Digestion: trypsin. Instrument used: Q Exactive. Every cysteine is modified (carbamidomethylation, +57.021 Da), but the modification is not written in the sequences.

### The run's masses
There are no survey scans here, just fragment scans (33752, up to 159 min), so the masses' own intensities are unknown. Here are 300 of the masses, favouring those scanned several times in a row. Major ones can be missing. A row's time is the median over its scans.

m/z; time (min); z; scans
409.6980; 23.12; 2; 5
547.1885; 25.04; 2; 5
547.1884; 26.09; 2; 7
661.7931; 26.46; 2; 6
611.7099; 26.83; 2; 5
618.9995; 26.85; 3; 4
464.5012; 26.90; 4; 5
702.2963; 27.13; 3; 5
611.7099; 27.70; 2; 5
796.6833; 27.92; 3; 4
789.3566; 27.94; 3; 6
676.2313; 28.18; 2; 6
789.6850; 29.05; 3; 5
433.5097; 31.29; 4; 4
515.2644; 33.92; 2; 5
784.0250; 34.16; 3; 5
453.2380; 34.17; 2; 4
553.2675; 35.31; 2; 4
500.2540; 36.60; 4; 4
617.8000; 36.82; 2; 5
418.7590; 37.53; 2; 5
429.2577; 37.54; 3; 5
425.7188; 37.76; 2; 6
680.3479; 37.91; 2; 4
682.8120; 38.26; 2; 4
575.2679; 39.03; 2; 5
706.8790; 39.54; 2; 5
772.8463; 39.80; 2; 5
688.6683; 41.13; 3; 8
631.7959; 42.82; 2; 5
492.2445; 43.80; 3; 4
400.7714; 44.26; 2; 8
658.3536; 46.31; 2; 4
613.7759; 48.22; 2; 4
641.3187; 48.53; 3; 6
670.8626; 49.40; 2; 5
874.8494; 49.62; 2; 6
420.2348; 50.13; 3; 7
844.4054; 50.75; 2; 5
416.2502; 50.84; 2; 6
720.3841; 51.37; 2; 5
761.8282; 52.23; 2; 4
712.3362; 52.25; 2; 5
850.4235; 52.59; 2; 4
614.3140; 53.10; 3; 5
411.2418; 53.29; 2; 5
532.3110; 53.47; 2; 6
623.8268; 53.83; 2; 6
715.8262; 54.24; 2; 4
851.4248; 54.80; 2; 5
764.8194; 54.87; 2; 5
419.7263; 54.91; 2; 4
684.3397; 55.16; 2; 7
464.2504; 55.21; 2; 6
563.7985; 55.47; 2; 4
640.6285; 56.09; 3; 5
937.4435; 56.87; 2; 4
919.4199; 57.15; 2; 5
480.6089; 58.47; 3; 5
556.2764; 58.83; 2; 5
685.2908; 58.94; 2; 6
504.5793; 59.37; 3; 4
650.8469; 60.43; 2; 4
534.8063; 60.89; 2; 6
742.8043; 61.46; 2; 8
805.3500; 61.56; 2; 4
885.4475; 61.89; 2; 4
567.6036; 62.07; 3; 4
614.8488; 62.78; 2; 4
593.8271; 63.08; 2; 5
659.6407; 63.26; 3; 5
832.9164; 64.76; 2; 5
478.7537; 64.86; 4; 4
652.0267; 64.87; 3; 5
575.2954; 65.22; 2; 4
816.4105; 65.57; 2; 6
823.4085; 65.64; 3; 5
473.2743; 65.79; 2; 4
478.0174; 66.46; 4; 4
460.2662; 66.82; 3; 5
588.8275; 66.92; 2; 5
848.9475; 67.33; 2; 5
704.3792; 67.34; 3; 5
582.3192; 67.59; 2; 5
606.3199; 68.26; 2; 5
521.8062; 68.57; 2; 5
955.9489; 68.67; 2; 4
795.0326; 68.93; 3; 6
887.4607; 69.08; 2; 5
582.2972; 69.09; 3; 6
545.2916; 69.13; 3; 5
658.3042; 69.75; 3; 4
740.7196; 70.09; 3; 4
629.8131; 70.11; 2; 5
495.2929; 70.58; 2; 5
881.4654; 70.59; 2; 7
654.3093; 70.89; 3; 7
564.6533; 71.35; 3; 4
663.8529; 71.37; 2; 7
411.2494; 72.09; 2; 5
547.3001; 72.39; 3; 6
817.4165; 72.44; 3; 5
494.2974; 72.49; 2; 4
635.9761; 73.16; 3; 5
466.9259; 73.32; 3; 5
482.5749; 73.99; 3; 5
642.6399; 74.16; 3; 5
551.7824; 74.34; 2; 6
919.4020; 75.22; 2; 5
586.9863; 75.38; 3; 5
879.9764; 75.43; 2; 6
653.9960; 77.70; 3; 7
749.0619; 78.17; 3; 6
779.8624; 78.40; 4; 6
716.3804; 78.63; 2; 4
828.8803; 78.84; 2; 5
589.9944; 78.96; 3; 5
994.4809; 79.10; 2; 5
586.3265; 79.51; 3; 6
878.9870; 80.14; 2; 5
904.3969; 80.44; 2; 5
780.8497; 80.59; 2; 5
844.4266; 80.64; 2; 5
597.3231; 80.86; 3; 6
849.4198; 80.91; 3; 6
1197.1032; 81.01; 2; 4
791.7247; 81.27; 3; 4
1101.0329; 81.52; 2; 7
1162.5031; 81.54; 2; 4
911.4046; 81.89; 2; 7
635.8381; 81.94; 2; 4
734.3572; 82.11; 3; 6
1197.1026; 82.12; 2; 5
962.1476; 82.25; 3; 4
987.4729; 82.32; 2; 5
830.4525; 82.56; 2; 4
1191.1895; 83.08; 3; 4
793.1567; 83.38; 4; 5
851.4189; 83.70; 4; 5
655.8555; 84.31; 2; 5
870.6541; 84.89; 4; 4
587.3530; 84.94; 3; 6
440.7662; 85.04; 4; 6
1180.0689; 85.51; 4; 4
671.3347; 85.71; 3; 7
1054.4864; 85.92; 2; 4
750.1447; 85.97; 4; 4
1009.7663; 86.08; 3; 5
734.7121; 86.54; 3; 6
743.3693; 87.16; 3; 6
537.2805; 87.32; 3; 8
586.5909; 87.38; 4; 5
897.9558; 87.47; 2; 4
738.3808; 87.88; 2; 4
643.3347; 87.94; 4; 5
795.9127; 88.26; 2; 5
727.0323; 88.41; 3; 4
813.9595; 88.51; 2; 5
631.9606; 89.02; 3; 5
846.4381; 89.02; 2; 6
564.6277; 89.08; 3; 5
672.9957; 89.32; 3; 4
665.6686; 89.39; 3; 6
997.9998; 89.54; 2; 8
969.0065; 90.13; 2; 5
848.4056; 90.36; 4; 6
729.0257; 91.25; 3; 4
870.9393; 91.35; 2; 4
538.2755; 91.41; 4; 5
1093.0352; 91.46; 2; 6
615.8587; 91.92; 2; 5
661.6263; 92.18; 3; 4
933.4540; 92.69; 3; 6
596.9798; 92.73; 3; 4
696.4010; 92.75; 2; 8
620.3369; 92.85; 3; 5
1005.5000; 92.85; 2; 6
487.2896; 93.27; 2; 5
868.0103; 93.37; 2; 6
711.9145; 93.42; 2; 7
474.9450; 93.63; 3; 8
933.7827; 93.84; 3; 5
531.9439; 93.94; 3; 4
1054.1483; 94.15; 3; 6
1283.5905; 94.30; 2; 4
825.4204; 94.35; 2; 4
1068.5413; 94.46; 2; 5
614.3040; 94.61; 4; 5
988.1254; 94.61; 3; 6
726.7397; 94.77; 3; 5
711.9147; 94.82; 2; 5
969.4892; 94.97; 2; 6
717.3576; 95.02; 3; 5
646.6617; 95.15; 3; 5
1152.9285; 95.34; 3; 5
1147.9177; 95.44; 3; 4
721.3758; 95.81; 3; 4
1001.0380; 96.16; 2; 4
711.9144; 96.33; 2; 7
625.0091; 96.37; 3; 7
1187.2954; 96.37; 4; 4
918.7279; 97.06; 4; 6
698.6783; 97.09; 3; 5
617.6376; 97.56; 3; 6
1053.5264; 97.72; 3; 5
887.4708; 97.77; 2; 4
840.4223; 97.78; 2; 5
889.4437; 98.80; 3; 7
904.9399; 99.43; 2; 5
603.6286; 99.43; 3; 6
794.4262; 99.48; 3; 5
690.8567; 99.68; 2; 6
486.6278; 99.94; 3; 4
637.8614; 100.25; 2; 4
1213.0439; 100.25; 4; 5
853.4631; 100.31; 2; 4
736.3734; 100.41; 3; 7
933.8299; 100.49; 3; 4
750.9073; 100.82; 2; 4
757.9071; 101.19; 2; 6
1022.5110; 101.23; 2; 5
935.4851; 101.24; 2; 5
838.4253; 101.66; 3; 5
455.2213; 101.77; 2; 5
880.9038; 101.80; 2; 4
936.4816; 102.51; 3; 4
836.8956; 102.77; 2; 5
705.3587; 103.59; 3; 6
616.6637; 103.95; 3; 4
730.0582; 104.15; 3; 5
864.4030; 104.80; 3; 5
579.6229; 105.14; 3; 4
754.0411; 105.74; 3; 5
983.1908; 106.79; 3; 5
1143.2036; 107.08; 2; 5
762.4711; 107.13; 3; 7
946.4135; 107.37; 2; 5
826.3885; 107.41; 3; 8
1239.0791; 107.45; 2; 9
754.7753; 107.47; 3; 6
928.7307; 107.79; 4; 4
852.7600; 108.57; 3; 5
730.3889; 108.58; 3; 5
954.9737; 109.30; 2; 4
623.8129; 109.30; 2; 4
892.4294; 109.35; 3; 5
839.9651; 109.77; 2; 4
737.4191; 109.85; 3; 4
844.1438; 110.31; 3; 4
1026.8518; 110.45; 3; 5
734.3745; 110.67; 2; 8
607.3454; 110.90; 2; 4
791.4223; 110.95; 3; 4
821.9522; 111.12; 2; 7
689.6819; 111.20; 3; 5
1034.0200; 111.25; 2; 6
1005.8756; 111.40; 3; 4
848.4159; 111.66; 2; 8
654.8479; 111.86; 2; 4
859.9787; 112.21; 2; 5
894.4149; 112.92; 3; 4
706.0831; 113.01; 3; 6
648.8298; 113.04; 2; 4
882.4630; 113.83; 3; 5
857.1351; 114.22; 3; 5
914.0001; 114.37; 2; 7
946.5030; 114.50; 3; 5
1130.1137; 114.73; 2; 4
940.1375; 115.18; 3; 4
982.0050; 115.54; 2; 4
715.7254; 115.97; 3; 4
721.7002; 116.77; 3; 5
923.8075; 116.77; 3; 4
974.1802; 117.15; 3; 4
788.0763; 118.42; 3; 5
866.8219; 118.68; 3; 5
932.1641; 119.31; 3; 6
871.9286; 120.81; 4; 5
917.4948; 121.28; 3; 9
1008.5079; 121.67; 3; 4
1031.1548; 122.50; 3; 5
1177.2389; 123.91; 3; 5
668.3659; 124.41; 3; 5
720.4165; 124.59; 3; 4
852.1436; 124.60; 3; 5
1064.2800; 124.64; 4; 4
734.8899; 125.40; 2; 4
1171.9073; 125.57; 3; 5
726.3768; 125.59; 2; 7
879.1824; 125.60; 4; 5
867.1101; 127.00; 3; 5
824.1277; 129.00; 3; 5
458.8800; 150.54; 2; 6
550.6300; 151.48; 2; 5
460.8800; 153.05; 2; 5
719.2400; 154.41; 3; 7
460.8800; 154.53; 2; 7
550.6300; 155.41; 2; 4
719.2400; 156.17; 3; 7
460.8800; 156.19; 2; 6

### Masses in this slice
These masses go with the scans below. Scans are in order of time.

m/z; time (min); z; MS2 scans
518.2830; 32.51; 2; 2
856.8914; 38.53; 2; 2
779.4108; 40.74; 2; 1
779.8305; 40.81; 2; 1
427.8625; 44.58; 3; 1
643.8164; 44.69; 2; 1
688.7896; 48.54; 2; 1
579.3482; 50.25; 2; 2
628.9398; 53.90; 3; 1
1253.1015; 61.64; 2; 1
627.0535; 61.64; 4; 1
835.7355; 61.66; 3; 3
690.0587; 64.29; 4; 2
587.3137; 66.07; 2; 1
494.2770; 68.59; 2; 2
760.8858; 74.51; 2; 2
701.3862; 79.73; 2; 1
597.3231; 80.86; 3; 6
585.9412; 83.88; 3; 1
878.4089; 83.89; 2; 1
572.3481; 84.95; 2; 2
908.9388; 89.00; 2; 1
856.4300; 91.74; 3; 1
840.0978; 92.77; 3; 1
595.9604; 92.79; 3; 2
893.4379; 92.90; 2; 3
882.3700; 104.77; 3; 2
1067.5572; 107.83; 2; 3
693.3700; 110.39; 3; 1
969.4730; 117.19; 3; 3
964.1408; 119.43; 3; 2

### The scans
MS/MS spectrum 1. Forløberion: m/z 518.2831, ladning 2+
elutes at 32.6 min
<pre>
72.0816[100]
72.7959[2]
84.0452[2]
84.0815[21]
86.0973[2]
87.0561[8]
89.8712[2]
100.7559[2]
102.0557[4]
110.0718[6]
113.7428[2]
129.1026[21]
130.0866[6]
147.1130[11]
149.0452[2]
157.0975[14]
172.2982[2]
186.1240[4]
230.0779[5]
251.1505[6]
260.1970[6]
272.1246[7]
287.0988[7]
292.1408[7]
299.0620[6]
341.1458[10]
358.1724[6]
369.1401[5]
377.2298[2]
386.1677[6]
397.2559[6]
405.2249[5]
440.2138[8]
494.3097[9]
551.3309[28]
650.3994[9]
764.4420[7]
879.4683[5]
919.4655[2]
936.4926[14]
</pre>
What each peak is:
- 72.0816: imm. V
- 84.0815: imm. K-NH3
- 86.0973: imm. L/I
- 87.0561: imm. N
- 110.0718: imm. H
- 129.1026: a2
- 130.0866: y1-NH3
- 147.1130: y1
- 157.0975: b2
- 230.0779: internal DN
- 251.1505: internal HL
- 260.1970: y2
- 272.1246: b3
- 287.0988: internal GDN
- 292.1408: internal GPH
- 358.1724: a4
- 369.1401: b4-NH3
- 386.1677: b4
- 397.2559: y3
- 405.2249: internal GPHL
- 494.3097: y4
- 551.3309: y5
- 650.3994: y6
- 764.4420: y7
- 879.4683: y8
- 919.4655: y9-NH3
- 936.4926: y9
Match: VGDNVGPHLK [high, 99%]

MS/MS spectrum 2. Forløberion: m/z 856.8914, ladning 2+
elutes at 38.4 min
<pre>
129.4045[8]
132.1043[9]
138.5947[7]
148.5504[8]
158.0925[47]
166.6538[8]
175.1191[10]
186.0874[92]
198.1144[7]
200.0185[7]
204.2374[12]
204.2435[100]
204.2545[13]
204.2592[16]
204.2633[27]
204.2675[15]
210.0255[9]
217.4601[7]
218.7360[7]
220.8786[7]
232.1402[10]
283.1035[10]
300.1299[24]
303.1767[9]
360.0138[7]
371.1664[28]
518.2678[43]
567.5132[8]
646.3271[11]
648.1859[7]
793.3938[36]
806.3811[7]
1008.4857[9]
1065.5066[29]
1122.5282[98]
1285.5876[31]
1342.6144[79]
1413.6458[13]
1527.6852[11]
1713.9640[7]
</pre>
What each peak is:
- 158.0925: a2
- 175.1191: y1
- 186.0874: b2
- 232.1402: y2
- 283.1035: b3-NH3
- 300.1299: b3
- 303.1767: y3
- 371.1664: b4
- 518.2678: y6
- 646.3271: y7
- 793.3938: y8
- 1008.4857: y10
- 1065.5066: y11
- 1122.5282: y12
- 1285.5876: y13
- 1342.6144: y14
- 1413.6458: y15
- 1527.6852: y16
Match: NANAGYGGSQFQGGTAGR [high, 99%]

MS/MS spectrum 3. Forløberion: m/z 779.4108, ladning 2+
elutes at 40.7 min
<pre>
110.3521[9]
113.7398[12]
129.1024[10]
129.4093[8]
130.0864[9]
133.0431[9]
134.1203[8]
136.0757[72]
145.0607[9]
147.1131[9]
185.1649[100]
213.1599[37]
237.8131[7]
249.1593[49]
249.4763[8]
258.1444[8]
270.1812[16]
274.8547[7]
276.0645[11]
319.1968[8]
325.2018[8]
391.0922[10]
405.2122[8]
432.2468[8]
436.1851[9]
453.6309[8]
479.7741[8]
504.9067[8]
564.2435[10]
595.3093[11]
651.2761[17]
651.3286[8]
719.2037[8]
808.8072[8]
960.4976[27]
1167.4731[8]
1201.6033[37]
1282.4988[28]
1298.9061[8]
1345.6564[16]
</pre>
What each peak is:
- 129.1024: y1-H2O
- 130.0864: y1-NH3
- 147.1131: y1
- 185.1649: a2
- 213.1599: b2
- 258.1444: internal IGS
- 270.1812: b3
- 319.1968: y3
- 960.4976: y10
- 1201.6033: y13
- 1345.6564: y15
Match: VIGSPGSPTVSEGATAK [fairly high, 90%]
Looks chimeric with: IYDCDIQSGACEK/2 at m/z 779.83, with y3 436.1851, y5 564.2435, y6 651.2761, y10 1167.4731, y11 1282.4988

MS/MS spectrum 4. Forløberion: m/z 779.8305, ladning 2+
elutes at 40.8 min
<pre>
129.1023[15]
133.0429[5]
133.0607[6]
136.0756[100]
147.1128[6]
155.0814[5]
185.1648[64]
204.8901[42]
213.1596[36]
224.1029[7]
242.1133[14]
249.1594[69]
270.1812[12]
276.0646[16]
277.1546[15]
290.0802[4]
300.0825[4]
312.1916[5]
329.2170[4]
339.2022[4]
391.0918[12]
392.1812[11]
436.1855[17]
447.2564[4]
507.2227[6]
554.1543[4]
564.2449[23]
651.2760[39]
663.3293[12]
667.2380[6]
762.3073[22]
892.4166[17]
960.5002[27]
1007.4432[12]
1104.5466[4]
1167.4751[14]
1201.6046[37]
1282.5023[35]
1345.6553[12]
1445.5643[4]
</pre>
What each peak is:
- 129.1023: y1-H2O
- 133.0429: imm. C(cam)
- 136.0756: imm. Y
- 147.1128: y1
- 249.1594: a2
- 276.0646: internal DC
- 277.1546: b2
- 290.0802: internal CE
- 391.0918: internal DCD
- 392.1812: b3
- 436.1855: y3
- 507.2227: y4
- 554.1543: internal YDCD
- 564.2449: y5
- 651.2760: y6
- 667.2380: b5
- 762.3073: b6-H2O
- 892.4166: y8
- 1007.4432: y9
- 1167.4751: y10
- 1282.5023: y11
- 1445.5643: y12
Match: IYDCDIQSGACEK [high, 99%]

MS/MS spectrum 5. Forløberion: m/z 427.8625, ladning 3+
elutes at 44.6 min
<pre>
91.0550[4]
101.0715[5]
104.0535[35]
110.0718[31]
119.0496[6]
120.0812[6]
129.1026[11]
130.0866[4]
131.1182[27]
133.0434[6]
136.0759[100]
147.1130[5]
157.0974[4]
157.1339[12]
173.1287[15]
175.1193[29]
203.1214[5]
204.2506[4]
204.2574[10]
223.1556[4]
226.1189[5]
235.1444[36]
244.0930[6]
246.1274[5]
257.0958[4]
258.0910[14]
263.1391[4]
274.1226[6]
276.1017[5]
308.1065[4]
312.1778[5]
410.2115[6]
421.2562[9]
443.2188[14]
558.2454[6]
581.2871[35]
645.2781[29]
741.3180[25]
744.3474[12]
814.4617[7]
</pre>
What each peak is:
- 104.0535: imm. M
- 110.0718: imm. H
- 129.1026: internal VG-CO
- 136.0759: imm. Y
- 157.0974: internal VG
- 175.1193: y1
- 235.1444: a2
- 258.0910: internal GSM-H2O
- 263.1391: b2
- 276.1017: internal GSM
- 312.1778: y2
- 443.2188: y3
- 558.2454: y4
- 645.2781: y5
- 744.3474: y6
Match: YVGSMVSDMHR [high, 99%]

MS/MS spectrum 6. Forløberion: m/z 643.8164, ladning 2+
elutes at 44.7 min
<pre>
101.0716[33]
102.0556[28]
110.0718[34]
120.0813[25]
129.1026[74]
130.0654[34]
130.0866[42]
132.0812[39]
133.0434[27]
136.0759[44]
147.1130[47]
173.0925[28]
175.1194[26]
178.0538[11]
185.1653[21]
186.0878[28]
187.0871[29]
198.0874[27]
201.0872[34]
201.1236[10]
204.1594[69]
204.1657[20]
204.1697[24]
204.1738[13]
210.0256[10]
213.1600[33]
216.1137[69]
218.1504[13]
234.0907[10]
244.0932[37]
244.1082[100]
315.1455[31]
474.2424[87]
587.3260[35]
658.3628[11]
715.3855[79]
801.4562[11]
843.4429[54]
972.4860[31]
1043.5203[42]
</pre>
What each peak is:
- 101.0716: imm. Q
- 102.0556: imm. E
- 175.1194: y1
- 216.1137: a2
- 244.1082: b2
- 315.1455: b3
- 474.2424: y4
- 587.3260: y5
- 658.3628: y6
- 715.3855: y7
- 843.4429: y8
- 972.4860: y9
- 1043.5203: y10
Match: GWAEQGAIGNQR [high, 99%]

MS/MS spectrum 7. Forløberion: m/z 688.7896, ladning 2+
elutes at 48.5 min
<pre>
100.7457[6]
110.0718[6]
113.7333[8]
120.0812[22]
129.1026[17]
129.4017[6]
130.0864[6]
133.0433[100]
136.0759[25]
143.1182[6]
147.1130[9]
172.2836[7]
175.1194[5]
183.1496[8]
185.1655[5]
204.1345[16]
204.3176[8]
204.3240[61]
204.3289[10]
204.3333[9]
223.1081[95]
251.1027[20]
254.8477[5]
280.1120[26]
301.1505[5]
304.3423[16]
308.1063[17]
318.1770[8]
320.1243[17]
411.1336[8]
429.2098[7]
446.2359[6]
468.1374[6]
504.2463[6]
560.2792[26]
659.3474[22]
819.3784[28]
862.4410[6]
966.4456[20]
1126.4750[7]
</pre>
What each peak is:
- 120.0812: imm. F
- 129.1026: y1-H2O
- 130.0864: y1-NH3
- 133.0433: imm. C(cam)
- 136.0759: imm. Y
- 147.1130: y1
- 204.1345: y2
- 223.1081: a2
- 251.1027: b2
- 280.1120: internal CF-CO
- 301.1505: y3-NH3
- 308.1063: internal CF
- 318.1770: y3
- 411.1336: b3
- 429.2098: y4-NH3
- 446.2359: y4
- 468.1374: internal CFC
- 560.2792: y5
- 659.3474: y6
- 819.3784: y7
- 966.4456: y8
- 1126.4750: y9
Match: SYCFCVNQNGK [high, 99%]

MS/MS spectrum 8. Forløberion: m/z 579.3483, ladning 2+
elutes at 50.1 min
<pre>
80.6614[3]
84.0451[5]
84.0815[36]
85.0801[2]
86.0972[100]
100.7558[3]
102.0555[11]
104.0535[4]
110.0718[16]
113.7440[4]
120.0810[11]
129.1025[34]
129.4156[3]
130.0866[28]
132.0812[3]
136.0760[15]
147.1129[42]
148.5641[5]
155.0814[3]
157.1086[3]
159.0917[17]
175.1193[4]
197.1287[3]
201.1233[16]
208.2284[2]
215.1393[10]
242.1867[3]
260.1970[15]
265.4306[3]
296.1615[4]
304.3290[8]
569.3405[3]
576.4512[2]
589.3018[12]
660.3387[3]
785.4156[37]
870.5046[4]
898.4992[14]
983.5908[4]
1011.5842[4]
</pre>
What each peak is:
- 84.0451: imm. E-H2O
- 84.0815: imm. K-NH3
- 86.0972: imm. L/I
- 102.0555: imm. E
- 129.1025: y1-H2O
- 130.0866: y1-NH3
- 147.1129: y1
- 242.1867: y2-H2O
- 260.1970: y2
- 569.3405: b5
- 785.4156: b7
- 870.5046: a8
- 898.4992: b8
- 983.5908: a9
- 1011.5842: b9
Match: RIIGESEILK [medium, 80%]

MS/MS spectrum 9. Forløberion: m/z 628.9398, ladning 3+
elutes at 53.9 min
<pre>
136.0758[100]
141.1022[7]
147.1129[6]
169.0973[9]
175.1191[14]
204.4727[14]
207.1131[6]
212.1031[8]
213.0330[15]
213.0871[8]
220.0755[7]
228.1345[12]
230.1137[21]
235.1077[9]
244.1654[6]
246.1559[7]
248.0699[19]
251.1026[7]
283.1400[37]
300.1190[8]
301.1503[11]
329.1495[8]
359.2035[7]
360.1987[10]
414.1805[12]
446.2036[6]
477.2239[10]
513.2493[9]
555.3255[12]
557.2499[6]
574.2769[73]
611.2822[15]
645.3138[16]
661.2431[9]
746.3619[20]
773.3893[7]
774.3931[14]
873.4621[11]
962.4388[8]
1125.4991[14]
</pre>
What each peak is:
- 136.0758: imm. Y
- 141.1022: internal PA-CO
- 169.0973: internal PA
- 175.1191: y1
- 220.0755: a2
- 246.1559: y2
- 248.0699: b2
- 251.1026: internal YS
- 283.1400: internal PAN
- 414.1805: internal PANM
- 477.2239: y4
- 513.2493: internal PANMV
- 557.2499: y5-NH3
- 574.2769: y5
- 645.3138: y6
- 661.2431: b6
- 746.3619: y7
- 962.4388: y9
- 1125.4991: y10
Match: SCPANMVYSETAPACAR [high, 99%]

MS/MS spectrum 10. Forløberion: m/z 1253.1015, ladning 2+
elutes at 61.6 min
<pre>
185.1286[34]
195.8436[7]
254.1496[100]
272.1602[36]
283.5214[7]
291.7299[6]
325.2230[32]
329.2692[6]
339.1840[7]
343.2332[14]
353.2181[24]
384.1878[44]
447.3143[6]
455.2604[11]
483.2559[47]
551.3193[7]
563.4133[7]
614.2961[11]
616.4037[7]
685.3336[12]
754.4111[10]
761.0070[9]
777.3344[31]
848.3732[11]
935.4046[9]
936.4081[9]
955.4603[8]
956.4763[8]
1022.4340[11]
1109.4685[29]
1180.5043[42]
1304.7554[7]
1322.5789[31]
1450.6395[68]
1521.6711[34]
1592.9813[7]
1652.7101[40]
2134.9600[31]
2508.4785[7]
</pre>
What each peak is:
- 185.1286: b2
- 254.1496: b3-H2O
- 272.1602: b3
- 353.2181: b4-H2O
- 384.1878: internal PTGGA
- 483.2559: internal PTGGAV
- 551.3193: b6-H2O
- 754.4111: b9
- 777.3344: y9
- 848.3732: y10
- 935.4046: y11
- 936.4081: y11 M+1
- 1022.4340: y12
- 1109.4685: y13
- 1180.5043: y14
- 1322.5789: y16
- 1450.6395: y18
- 1521.6711: y19
- 1652.7101: y20
- 2134.9600: y26
Match: LASVPTGGAVMAGAAAASSSAGGGGGSEEK [fairly high, 90%]

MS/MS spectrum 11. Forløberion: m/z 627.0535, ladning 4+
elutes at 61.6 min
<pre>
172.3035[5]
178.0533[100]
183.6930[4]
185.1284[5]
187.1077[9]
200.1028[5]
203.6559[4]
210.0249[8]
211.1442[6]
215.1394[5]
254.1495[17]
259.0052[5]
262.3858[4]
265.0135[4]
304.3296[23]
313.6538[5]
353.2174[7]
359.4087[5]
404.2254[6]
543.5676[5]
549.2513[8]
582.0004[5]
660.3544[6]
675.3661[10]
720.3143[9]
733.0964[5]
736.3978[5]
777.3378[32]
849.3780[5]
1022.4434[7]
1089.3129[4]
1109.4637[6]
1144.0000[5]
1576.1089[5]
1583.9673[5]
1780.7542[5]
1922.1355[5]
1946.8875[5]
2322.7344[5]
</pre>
The same neutral mass as scan 10, in a different charge state and at about the same time. The peaks in common include scan 10's b2, y9, y12 and y13.
What each peak is:
- 185.1284: b2
- 200.1028: internal AGA
- 254.1495: b3-H2O
- 353.2174: b4-H2O
- 549.2513: y5
- 720.3143: y8
- 736.3978: b9-H2O
- 777.3378: y9
- 1022.4434: y12
- 1109.4637: y13
Match: LASVPTGGAVMAGAAAASSSAGGGGGSEEK [low, 60%]

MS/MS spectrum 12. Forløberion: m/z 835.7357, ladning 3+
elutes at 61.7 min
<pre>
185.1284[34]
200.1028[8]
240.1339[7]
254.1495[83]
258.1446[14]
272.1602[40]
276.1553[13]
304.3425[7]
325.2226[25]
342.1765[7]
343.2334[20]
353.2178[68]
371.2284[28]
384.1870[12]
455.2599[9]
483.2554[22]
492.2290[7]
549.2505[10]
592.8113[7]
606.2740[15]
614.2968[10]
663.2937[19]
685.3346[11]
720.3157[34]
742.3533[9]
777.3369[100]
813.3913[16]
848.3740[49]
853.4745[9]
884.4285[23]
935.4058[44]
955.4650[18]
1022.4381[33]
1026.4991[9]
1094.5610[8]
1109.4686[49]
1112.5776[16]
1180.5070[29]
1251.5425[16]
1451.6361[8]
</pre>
The same neutral mass as scan 10, in a different charge state and at about the same time. Shared peaks include that scan's b2, b3, y9, y10, y11, y12, y13 and y14.
What each peak is:
- 185.1284: b2
- 200.1028: internal AGA
- 254.1495: b3-H2O
- 258.1446: y2-H2O
- 272.1602: b3
- 276.1553: y2
- 343.2334: a4
- 353.2178: b4-H2O
- 371.2284: b4
- 384.1870: internal PTGGA
- 483.2554: internal PTGGAV
- 492.2290: y4
- 549.2505: y5
- 606.2740: y6
- 663.2937: y7
- 720.3157: y8
- 777.3369: y9
- 848.3740: y10
- 853.4745: b10
- 935.4058: y11
- 1022.4381: y12
- 1094.5610: b13-H2O
- 1109.4686: y13
- 1112.5776: b13
- 1180.5070: y14
- 1251.5425: y15
Match: LASVPTGGAVMAGAAAASSSAGGGGGSEEK [high, 99%]

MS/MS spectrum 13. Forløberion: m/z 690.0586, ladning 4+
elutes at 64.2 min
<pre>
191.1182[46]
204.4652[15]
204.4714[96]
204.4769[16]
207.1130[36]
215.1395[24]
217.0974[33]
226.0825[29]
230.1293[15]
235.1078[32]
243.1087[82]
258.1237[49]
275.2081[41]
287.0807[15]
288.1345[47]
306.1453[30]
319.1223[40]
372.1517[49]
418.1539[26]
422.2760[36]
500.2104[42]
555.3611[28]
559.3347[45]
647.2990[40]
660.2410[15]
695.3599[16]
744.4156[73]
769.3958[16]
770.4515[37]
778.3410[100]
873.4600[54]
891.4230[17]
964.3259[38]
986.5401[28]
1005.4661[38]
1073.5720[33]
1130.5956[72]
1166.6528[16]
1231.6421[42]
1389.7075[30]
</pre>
What each peak is:
- 207.1130: internal FS-CO
- 217.0974: internal FS-H2O
- 226.0825: b2-NH3
- 230.1293: internal WA-CO
- 235.1078: internal FS
- 243.1087: b2
- 258.1237: internal WA
- 275.2081: y2
- 288.1345: internal AFS-H2O
- 306.1453: internal AFS
- 372.1517: b3
- 418.1539: internal CWA
- 422.2760: y3
- 500.2104: b4
- 559.3347: y4
- 660.2410: b5
- 695.3599: y13++
- 744.4156: y6
- 873.4600: y7
- 964.3259: b8
- 986.5401: y8
- 1073.5720: y9
- 1130.5956: y10
- 1231.6421: y11
- 1389.7075: y13
Match: NQEQCGSCWAFSATGSLEGQHFKK [high, 99%]

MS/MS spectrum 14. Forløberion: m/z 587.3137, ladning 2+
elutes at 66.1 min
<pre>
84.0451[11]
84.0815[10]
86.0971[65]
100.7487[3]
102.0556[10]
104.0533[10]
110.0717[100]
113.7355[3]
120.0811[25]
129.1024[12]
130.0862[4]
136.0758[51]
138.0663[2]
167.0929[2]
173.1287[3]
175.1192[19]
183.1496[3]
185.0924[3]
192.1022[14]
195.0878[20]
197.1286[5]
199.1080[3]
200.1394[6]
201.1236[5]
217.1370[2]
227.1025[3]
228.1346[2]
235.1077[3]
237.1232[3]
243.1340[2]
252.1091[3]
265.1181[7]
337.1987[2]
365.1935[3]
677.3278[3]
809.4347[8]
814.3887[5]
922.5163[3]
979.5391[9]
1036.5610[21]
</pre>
What each peak is:
- 86.0971: imm. L/I
- 104.0533: imm. M
- 110.0717: imm. H
- 136.0758: imm. Y
- 167.0929: a2
- 175.1192: y1
- 195.0878: b2
- 200.1394: internal LN-CO
- 228.1346: internal LN
- 252.1091: b3
- 337.1987: a4
- 365.1935: b4
- 809.4347: y6
- 922.5163: y7
- 979.5391: y8
- 1036.5610: y9
Match: HGGILNYMIR [high, 99%]

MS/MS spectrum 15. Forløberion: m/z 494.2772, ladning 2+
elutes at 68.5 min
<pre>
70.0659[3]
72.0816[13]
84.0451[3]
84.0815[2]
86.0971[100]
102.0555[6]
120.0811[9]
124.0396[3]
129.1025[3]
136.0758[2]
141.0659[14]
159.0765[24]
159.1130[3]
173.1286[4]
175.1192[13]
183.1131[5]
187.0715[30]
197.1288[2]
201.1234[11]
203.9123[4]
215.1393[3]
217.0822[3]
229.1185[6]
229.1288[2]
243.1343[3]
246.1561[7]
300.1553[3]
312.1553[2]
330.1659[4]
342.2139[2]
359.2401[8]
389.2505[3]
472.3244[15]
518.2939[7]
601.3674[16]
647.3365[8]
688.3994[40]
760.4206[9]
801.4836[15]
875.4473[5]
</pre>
What each peak is:
- 84.0451: imm. E-H2O
- 86.0971: imm. L/I
- 102.0555: imm. E
- 159.0765: a2
- 173.1286: internal LS-CO
- 175.1192: y1
- 183.1131: internal LS-H2O
- 187.0715: b2
- 201.1234: internal LS
- 215.1393: internal EL-CO
- 217.0822: internal SE
- 229.1288: y2-NH3
- 243.1343: internal EL
- 246.1561: y2
- 300.1553: b3
- 312.1553: internal ELS-H2O
- 330.1659: internal ELS
- 342.2139: y3-NH3
- 359.2401: y3
- 472.3244: y4
- 601.3674: y5
- 688.3994: y6
- 801.4836: y7
Match: GELSELLAR [high, 98%]

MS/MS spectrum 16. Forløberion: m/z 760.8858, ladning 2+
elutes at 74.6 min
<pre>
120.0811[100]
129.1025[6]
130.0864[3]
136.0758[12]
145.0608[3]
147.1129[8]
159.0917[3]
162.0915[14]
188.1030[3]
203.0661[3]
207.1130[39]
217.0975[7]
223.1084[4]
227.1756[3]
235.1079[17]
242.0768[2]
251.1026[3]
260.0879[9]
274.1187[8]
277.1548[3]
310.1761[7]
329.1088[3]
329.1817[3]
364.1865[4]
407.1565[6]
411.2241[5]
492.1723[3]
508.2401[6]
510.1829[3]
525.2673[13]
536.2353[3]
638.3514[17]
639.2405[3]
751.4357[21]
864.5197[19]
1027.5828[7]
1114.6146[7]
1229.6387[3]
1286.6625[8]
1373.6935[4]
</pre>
What each peak is:
- 120.0811: imm. F
- 129.1025: y1-H2O
- 130.0864: y1-NH3
- 136.0758: imm. Y
- 145.0608: internal SG
- 147.1129: y1
- 203.0661: internal DS
- 207.1130: a2
- 217.0975: b2-H2O
- 223.1084: internal SY-CO
- 227.1756: internal II
- 235.1079: b2
- 242.0768: internal SGD-H2O
- 251.1026: internal SY
- 260.0879: internal SGD
- 274.1187: b3-H2O
- 277.1548: internal YI
- 310.1761: y2
- 329.1817: internal LNT
- 364.1865: internal SYI
- 407.1565: b4
- 411.2241: y3
- 508.2401: y4-NH3
- 525.2673: y4
- 638.3514: y5
- 639.2405: b6-H2O
- 751.4357: y6
- 864.5197: y7
- 1027.5828: y8
- 1114.6146: y9
- 1229.6387: y10
- 1286.6625: y11
- 1373.6935: y12
Match: FSGDSYIILNTYK [high, 99%]

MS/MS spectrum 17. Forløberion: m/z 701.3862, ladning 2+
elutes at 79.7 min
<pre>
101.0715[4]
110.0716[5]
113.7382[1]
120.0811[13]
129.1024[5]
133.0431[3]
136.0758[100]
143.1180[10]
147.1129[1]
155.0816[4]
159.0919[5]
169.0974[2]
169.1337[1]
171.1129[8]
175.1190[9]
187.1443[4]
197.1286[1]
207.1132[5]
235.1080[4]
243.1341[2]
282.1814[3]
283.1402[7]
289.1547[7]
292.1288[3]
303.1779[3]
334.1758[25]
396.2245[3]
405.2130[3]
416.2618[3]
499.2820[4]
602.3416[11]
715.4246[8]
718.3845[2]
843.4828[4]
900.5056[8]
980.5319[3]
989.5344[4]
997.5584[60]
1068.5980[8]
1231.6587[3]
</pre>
What each peak is:
- 101.0715: imm. Q
- 136.0758: imm. Y
- 143.1180: a2
- 155.0816: internal PG
- 159.0919: imm. W
- 169.0974: internal AP
- 171.1129: b2
- 175.1190: y1
- 207.1132: internal YA-CO
- 235.1080: internal YA
- 283.1402: internal PGQ
- 303.1779: y2
- 334.1758: b3
- 396.2245: internal PGQL
- 405.2130: b4
- 416.2618: y3
- 499.2820: y8++
- 602.3416: y4
- 715.4246: y5
- 843.4828: y6
- 900.5056: y7
- 980.5319: y8-NH3
- 997.5584: y8
- 1068.5980: y9
- 1231.6587: y10
Match: GLYAPGQLWLQR [high, 99%]

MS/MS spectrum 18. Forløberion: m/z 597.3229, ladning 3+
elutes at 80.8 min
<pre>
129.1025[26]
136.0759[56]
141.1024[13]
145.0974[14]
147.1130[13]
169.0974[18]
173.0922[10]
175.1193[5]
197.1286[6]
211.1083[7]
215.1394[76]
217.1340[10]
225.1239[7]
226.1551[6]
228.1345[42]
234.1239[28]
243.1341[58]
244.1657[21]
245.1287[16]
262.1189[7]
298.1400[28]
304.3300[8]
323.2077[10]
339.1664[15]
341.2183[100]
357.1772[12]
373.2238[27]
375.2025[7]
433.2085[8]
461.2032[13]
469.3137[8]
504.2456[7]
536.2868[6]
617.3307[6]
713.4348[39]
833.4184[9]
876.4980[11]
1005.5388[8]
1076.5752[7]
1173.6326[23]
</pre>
What each peak is: nothing assigned
Match: no confident match

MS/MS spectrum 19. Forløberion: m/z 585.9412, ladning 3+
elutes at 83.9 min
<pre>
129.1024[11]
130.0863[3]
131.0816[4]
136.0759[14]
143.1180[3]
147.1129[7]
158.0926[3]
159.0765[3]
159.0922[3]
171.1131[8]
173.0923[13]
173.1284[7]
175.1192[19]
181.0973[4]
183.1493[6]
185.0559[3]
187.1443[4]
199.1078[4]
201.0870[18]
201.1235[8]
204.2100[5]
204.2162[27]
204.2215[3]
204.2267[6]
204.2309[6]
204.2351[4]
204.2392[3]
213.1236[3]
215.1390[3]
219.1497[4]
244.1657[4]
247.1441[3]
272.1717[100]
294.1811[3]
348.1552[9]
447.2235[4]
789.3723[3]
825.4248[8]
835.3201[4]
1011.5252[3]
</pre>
What each peak is:
- 136.0759: imm. Y
- 158.0926: y1-NH3
- 173.0923: a2
- 173.1284: internal SL-CO
- 175.1192: y1
- 201.0870: b2
- 201.1235: internal SL
- 219.1497: internal FV-CO
- 247.1441: internal FV
- 272.1717: y2
- 348.1552: b3
- 447.2235: b4
- 789.3723: y7
Match: AEFVYDIESSLDDPR [fairly high, 90%]

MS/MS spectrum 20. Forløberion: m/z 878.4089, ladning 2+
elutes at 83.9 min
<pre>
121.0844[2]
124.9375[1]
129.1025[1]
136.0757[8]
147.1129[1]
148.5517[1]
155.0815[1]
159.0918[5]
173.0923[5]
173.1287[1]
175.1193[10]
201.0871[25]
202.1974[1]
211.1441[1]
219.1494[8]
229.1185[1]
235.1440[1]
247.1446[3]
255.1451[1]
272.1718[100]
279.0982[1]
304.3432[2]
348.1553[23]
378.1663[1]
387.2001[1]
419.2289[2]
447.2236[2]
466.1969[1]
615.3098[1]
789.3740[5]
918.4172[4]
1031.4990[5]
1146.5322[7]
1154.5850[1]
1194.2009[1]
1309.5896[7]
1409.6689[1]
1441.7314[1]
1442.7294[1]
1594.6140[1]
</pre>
The same neutral mass as scan 19, at another charge and at about the same time. Recurring here: that scan's b2, b3, b4, y1, y2 and y7.
What each peak is:
- 136.0757: imm. Y
- 173.0923: a2
- 175.1193: y1
- 201.0871: b2
- 219.1494: internal FV-CO
- 229.1185: internal DI
- 247.1446: internal FV
- 255.1451: y2-NH3
- 272.1718: y2
- 279.0982: internal YD
- 348.1553: b3
- 378.1663: internal VYD
- 387.2001: y3
- 419.2289: a4
- 447.2236: b4
- 615.3098: y5
- 789.3740: y7
- 918.4172: y8
- 1031.4990: y9
- 1146.5322: y10
- 1309.5896: y11
Match: AEFVYDIESSLDDPR [high, 99%]

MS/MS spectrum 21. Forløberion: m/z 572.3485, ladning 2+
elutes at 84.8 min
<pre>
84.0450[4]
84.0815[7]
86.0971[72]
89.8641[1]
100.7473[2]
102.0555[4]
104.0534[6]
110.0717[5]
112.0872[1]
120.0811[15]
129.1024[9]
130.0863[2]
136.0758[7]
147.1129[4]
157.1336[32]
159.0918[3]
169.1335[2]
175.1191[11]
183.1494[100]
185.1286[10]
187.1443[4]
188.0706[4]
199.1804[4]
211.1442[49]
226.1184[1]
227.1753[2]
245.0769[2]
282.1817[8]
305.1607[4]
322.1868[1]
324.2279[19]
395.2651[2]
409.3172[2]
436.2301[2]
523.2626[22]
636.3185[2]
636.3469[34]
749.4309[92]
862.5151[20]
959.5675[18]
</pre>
What each peak is:
- 86.0971: imm. L/I
- 112.0872: imm. R-NH3
- 120.0811: imm. F
- 157.1336: a2
- 175.1191: y1
- 183.1494: internal LP-CO
- 185.1286: b2
- 199.1804: internal IL-CO
- 211.1442: internal LP
- 227.1753: internal IL
- 282.1817: b3
- 305.1607: y2-NH3
- 322.1868: y2
- 324.2279: internal LPI
- 395.2651: b4
- 436.2301: y3
- 523.2626: y4
- 636.3469: y5
- 749.4309: y6
- 862.5151: y7
- 959.5675: y8
Match: ALPILISNFR [high, 99%]

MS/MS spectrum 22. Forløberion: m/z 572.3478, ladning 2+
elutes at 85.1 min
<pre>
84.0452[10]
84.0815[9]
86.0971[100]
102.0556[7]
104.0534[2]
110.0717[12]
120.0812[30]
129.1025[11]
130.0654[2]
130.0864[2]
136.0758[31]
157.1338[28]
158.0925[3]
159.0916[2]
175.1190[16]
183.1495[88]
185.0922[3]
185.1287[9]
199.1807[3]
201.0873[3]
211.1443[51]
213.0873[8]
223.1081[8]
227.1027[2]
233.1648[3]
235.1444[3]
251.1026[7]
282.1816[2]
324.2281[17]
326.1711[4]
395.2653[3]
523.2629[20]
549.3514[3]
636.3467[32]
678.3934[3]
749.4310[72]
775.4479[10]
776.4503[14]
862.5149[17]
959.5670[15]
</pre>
The same precursor as scan 21 and at about the same time. Recurring here: scan 21's b3, b4, y1, y4, y5, y6, y7 and y8.
What each peak is:
- 86.0971: imm. L/I
- 120.0812: imm. F
- 157.1338: a2
- 158.0925: y1-NH3
- 175.1190: y1
- 183.1495: internal LP-CO
- 185.1287: b2
- 211.1443: internal LP
- 282.1816: b3
- 324.2281: internal LPI
- 395.2653: b4
- 523.2629: y4
- 636.3467: y5
- 749.4310: y6
- 862.5149: y7
- 959.5670: y8
Match: ALPILISNFR [high, 99%]
Looks chimeric with: DPLFSYVDPEVFKR/3 at m/z 571.29, with b2 213.0873, b3 326.1711, y4 549.3514, y5 678.3934, y6 775.4479

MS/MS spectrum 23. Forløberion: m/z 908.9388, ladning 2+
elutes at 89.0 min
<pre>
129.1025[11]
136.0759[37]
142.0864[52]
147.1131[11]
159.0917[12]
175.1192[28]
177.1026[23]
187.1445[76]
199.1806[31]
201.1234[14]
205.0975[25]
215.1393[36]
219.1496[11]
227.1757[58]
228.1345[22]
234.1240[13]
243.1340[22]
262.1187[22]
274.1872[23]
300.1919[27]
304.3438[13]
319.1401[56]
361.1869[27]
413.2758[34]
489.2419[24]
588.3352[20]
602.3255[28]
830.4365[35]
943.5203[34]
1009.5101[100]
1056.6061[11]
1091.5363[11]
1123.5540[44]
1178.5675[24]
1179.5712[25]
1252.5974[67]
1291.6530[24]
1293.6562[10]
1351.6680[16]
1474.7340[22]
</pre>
What each peak is:
- 175.1192: y1
- 177.1026: a2
- 205.0975: b2
- 274.1872: y2
- 319.1401: b3
- 361.1869: internal NFV
- 1009.5101: y8
- 1123.5540: y9
- 1252.5974: y10
- 1351.6680: y11
Match: GFNFVENPSFQFEVR [high, 99%]

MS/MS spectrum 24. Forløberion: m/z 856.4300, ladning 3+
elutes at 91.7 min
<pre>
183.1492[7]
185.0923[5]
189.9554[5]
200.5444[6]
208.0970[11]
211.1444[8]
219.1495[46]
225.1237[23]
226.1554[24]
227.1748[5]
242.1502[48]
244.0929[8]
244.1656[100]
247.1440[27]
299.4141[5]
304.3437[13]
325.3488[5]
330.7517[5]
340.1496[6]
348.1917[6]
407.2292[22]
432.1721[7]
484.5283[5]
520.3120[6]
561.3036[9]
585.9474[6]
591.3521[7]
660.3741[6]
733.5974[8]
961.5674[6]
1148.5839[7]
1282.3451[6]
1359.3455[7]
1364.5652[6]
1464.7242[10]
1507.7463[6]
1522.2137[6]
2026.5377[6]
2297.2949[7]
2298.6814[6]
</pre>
What each peak is:
- 225.1237: b2-NH3
- 226.1554: y2-H2O
- 242.1502: b2
- 244.0929: internal QD
- 244.1656: y2
- 340.1496: b3-NH3
- 348.1917: internal ALY
- 407.2292: y3
- 520.3120: y4
- 591.3521: y5
- 961.5674: y9
Match: LQDDFGETAIRDEDVLSAALYPK as its M+1 isotope [fairly high, 90%]

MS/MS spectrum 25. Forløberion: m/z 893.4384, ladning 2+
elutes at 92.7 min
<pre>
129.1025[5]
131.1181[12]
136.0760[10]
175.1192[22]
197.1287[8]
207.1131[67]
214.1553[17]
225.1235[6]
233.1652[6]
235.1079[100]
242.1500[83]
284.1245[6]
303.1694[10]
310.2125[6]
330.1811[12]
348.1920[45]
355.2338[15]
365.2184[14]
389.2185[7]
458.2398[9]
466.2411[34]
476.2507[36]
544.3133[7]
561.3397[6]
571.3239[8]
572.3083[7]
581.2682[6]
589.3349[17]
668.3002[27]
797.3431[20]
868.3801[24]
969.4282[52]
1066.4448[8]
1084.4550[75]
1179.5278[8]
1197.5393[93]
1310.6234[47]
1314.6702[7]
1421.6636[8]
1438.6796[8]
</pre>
What each peak is:
- 136.0760: imm. Y
- 175.1192: y1
- 207.1131: a2
- 214.1553: internal LQ-CO
- 235.1079: b2
- 242.1500: internal LQ
- 330.1811: b3-H2O
- 348.1920: b3
- 355.2338: internal LQI
- 389.2185: internal FLQ
- 458.2398: b4-H2O
- 466.2411: y3
- 476.2507: b4
- 561.3397: a5
- 571.3239: b5-H2O
- 572.3083: b5-NH3
- 581.2682: y4
- 589.3349: b5
- 668.3002: y5
- 797.3431: y6
- 868.3801: y7
- 969.4282: y8
- 1066.4448: y9-H2O
- 1084.4550: y9
- 1179.5278: y10-H2O
- 1197.5393: y10
- 1310.6234: y11
- 1421.6636: y12-NH3
- 1438.6796: y12
Match: SFLQIIDTAESDYQR [high, 99%]

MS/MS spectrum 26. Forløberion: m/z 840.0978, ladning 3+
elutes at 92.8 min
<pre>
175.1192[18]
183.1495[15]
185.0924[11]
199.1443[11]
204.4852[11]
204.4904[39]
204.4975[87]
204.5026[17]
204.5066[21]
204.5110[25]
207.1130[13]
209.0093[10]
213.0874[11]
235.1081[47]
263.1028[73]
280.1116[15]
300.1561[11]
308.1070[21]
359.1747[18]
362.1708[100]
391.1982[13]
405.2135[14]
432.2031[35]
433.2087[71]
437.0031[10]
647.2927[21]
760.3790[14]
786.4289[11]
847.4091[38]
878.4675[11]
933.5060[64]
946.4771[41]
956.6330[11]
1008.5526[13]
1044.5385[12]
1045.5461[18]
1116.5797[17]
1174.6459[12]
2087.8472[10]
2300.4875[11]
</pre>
What each peak is:
- 175.1192: y1
- 199.1443: internal VV
- 235.1081: a2
- 263.1028: b2
- 362.1708: b3
- 405.2135: a4
- 432.2031: y3
- 433.2087: b4
- 647.2927: y5
- 760.3790: y6
- 847.4091: y7
- 946.4771: y8
- 1045.5461: y9
- 1116.5797: y10
Match: DFVAYPLSGPGGQIAVVSLTNPCR [fairly high, 90%]

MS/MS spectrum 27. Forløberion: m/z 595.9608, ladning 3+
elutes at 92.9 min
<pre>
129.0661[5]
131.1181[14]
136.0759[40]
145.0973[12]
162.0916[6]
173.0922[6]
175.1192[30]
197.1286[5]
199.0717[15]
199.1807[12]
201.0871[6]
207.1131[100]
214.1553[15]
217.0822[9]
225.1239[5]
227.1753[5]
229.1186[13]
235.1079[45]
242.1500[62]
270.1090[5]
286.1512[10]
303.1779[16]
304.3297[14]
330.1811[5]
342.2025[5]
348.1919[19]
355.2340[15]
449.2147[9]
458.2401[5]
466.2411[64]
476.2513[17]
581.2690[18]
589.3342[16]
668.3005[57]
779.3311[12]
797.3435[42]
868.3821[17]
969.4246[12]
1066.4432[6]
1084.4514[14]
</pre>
Same neutral mass as scan 25, in a different charge state and at about the same time. Shared peaks include scan 25's y1, y3, y4, y5, y6, y7, y8 and y9.
What each peak is:
- 136.0759: imm. Y
- 145.0973: internal TA-CO
- 173.0922: internal TA
- 175.1192: y1
- 199.0717: internal DT-H2O
- 199.1807: internal II-CO
- 201.0871: internal AE
- 207.1131: a2
- 214.1553: internal LQ-CO
- 217.0822: internal DT
- 227.1753: internal II
- 229.1186: internal ID
- 235.1079: b2
- 242.1500: internal LQ
- 286.1512: y2-NH3
- 303.1779: y2
- 330.1811: b3-H2O
- 342.2025: internal IID
- 348.1919: b3
- 355.2340: internal LQI
- 449.2147: y3-NH3
- 458.2401: b4-H2O
- 466.2411: y3
- 476.2513: b4
- 581.2690: y4
- 589.3342: b5
- 668.3005: y5
- 779.3311: y6-H2O
- 797.3435: y6
- 868.3821: y7
- 969.4246: y8
- 1066.4432: y9-H2O
- 1084.4514: y9
Match: SFLQIIDTAESDYQR [high, 99%]

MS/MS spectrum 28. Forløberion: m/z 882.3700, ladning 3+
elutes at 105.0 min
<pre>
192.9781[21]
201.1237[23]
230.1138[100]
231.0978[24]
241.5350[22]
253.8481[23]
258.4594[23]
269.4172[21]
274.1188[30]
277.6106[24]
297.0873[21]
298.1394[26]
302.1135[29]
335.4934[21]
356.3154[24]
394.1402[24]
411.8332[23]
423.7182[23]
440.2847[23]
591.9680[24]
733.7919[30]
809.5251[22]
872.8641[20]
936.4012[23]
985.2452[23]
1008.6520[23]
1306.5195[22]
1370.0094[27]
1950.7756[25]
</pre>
What each peak is: nothing assigned
Match: none found

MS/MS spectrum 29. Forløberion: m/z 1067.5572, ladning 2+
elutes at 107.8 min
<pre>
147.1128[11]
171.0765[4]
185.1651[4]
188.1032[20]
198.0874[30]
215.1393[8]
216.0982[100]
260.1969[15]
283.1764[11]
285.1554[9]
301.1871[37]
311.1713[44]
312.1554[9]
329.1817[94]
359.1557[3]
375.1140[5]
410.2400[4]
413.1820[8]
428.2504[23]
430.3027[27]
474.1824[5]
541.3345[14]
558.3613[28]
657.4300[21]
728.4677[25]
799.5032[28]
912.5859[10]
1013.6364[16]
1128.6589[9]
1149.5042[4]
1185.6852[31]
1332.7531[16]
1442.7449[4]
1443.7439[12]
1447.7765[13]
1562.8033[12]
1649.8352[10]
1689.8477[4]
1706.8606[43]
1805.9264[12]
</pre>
What each peak is:
- 147.1128: y1
- 188.1032: a2
- 198.0874: b2-H2O
- 215.1393: internal TL
- 216.0982: b2
- 260.1969: y2
- 285.1554: internal VQG
- 301.1871: a3
- 311.1713: b3-H2O
- 312.1554: b3-NH3
- 329.1817: b3
- 359.1557: internal VGSD
- 375.1140: internal GSDD
- 410.2400: b4-H2O
- 428.2504: b4
- 430.3027: y4
- 541.3345: y5-NH3
- 558.3613: y5
- 657.4300: y6
- 728.4677: y7
- 799.5032: y8
- 912.5859: y9
- 1013.6364: y10
- 1128.6589: y11
- 1185.6852: y12
- 1332.7531: y13
- 1447.7765: y14
- 1562.8033: y15
- 1649.8352: y16
- 1689.8477: y17-NH3
- 1706.8606: y17
- 1805.9264: y18
Match: NTLVGSDDFGDTLAAVQGLLK [high, 99%]

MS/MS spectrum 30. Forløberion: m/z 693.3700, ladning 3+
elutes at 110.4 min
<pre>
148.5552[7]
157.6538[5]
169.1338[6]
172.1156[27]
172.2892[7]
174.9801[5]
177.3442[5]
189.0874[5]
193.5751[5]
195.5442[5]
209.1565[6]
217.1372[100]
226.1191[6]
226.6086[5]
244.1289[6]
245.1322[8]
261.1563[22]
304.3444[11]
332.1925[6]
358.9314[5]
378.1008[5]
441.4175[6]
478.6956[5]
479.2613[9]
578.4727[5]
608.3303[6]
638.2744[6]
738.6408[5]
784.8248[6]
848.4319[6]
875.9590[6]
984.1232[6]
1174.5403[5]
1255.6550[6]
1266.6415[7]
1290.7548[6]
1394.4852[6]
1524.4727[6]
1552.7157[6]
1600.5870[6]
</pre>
What each peak is: nothing assigned
Match: unassigned

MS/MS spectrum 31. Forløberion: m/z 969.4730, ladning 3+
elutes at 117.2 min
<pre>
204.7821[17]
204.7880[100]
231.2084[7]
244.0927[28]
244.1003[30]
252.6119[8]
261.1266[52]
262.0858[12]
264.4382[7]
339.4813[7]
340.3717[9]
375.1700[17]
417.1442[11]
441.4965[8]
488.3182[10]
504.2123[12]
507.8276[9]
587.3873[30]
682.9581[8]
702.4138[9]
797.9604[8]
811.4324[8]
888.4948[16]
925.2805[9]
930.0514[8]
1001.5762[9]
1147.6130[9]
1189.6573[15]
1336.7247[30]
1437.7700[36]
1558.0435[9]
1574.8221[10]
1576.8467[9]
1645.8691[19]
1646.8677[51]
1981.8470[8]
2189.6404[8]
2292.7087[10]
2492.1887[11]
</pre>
What each peak is:
- 261.1266: b2
- 375.1700: b3
- 488.3182: y4
- 504.2123: b4
- 587.3873: y5
- 702.4138: y6
- 888.4948: y7
- 1001.5762: y8
- 1189.6573: y10
- 1336.7247: y11
- 1437.7700: y12
- 1574.8221: y13
- 1645.8691: y14
Match: LM[+15.9949]NEAGESDQAVAHTFTSIWDVLLSR [high, 99%]

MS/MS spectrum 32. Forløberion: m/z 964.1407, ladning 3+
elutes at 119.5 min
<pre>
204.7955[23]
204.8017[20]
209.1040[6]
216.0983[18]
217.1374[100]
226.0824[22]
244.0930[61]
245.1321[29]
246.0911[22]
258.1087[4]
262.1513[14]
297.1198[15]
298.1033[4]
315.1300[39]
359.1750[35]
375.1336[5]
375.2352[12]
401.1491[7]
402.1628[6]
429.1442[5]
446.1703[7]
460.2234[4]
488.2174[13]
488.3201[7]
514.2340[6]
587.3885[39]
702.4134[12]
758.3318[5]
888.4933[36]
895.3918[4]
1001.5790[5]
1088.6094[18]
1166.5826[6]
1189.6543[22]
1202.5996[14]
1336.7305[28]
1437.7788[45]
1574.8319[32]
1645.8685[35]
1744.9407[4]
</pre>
Against scan 31, the neutral mass is about 16.00 Da lighter. Recurring here: scan 31's y6, y7, y8, y10, y11, y12, y13 and y14. Shifted by that mass: scan 31's b2 to 245.1321, b3 to 359.1750, b4 to 488.2174.
What each peak is:
- 209.1040: internal AH
- 216.0983: internal NE-CO
- 217.1374: a2
- 226.0824: internal NE-H2O
- 244.0930: internal NE
- 245.1321: b2
- 246.0911: internal MN
- 258.1087: internal EAG
- 262.1513: y2
- 297.1198: internal NEA-H2O
- 315.1300: internal NEA
- 359.1750: b3
- 375.1336: internal MNE
- 375.2352: y3
- 402.1628: internal SDQA
- 446.1703: internal MNEA
- 460.2234: a4
- 488.2174: b4
- 488.3201: y4
- 587.3885: y5
- 702.4134: y6
- 888.4933: y7
- 1001.5790: y8
- 1088.6094: y9
- 1166.5826: y21++
- 1189.6543: y10
- 1336.7305: y11
- 1437.7788: y12
- 1574.8319: y13
- 1645.8685: y14
- 1744.9407: y15
Match: LMNEAGESDQAVAHTFTSIWDVLLSR [high, 99%]

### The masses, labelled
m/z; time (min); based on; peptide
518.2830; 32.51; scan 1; VGDNVGPHLK
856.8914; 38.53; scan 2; NANAGYGGSQFQGGTAGR
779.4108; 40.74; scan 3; VIGSPGSPTVSEGATAK
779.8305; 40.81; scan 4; IYDCDIQSGACEK
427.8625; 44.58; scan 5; YVGSMVSDMHR
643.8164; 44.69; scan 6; GWAEQGAIGNQR
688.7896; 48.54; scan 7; SYCFCVNQNGK
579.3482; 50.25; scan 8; RIIGESEILK (uncertain)
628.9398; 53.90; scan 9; SCPANMVYSETAPACAR
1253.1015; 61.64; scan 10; LASVPTGGAVMAGAAAASSSAGGGGGSEEK
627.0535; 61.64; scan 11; LASVPTGGAVMAGAAAASSSAGGGGGSEEK (uncertain)
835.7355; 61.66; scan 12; LASVPTGGAVMAGAAAASSSAGGGGGSEEK
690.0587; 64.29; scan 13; NQEQCGSCWAFSATGSLEGQHFKK
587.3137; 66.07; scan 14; HGGILNYMIR
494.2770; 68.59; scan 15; GELSELLAR
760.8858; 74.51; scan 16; FSGDSYIILNTYK
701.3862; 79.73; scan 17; GLYAPGQLWLQR
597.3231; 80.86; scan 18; no label
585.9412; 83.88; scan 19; AEFVYDIESSLDDPR
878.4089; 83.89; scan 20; AEFVYDIESSLDDPR
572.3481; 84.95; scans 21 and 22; ALPILISNFR
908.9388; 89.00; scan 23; GFNFVENPSFQFEVR
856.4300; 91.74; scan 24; LQDDFGETAIRDEDVLSAALYPK as its M+1 isotope
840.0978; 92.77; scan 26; DFVAYPLSGPGGQIAVVSLTNPCR
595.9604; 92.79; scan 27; SFLQIIDTAESDYQR
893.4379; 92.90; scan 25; SFLQIIDTAESDYQR
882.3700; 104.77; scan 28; no label
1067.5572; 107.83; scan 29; NTLVGSDDFGDTLAAVQGLLK
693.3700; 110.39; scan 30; no label
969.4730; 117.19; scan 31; LM[+15.9949]NEAGESDQAVAHTFTSIWDVLLSR
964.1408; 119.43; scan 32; LMNEAGESDQAVAHTFTSIWDVLLSR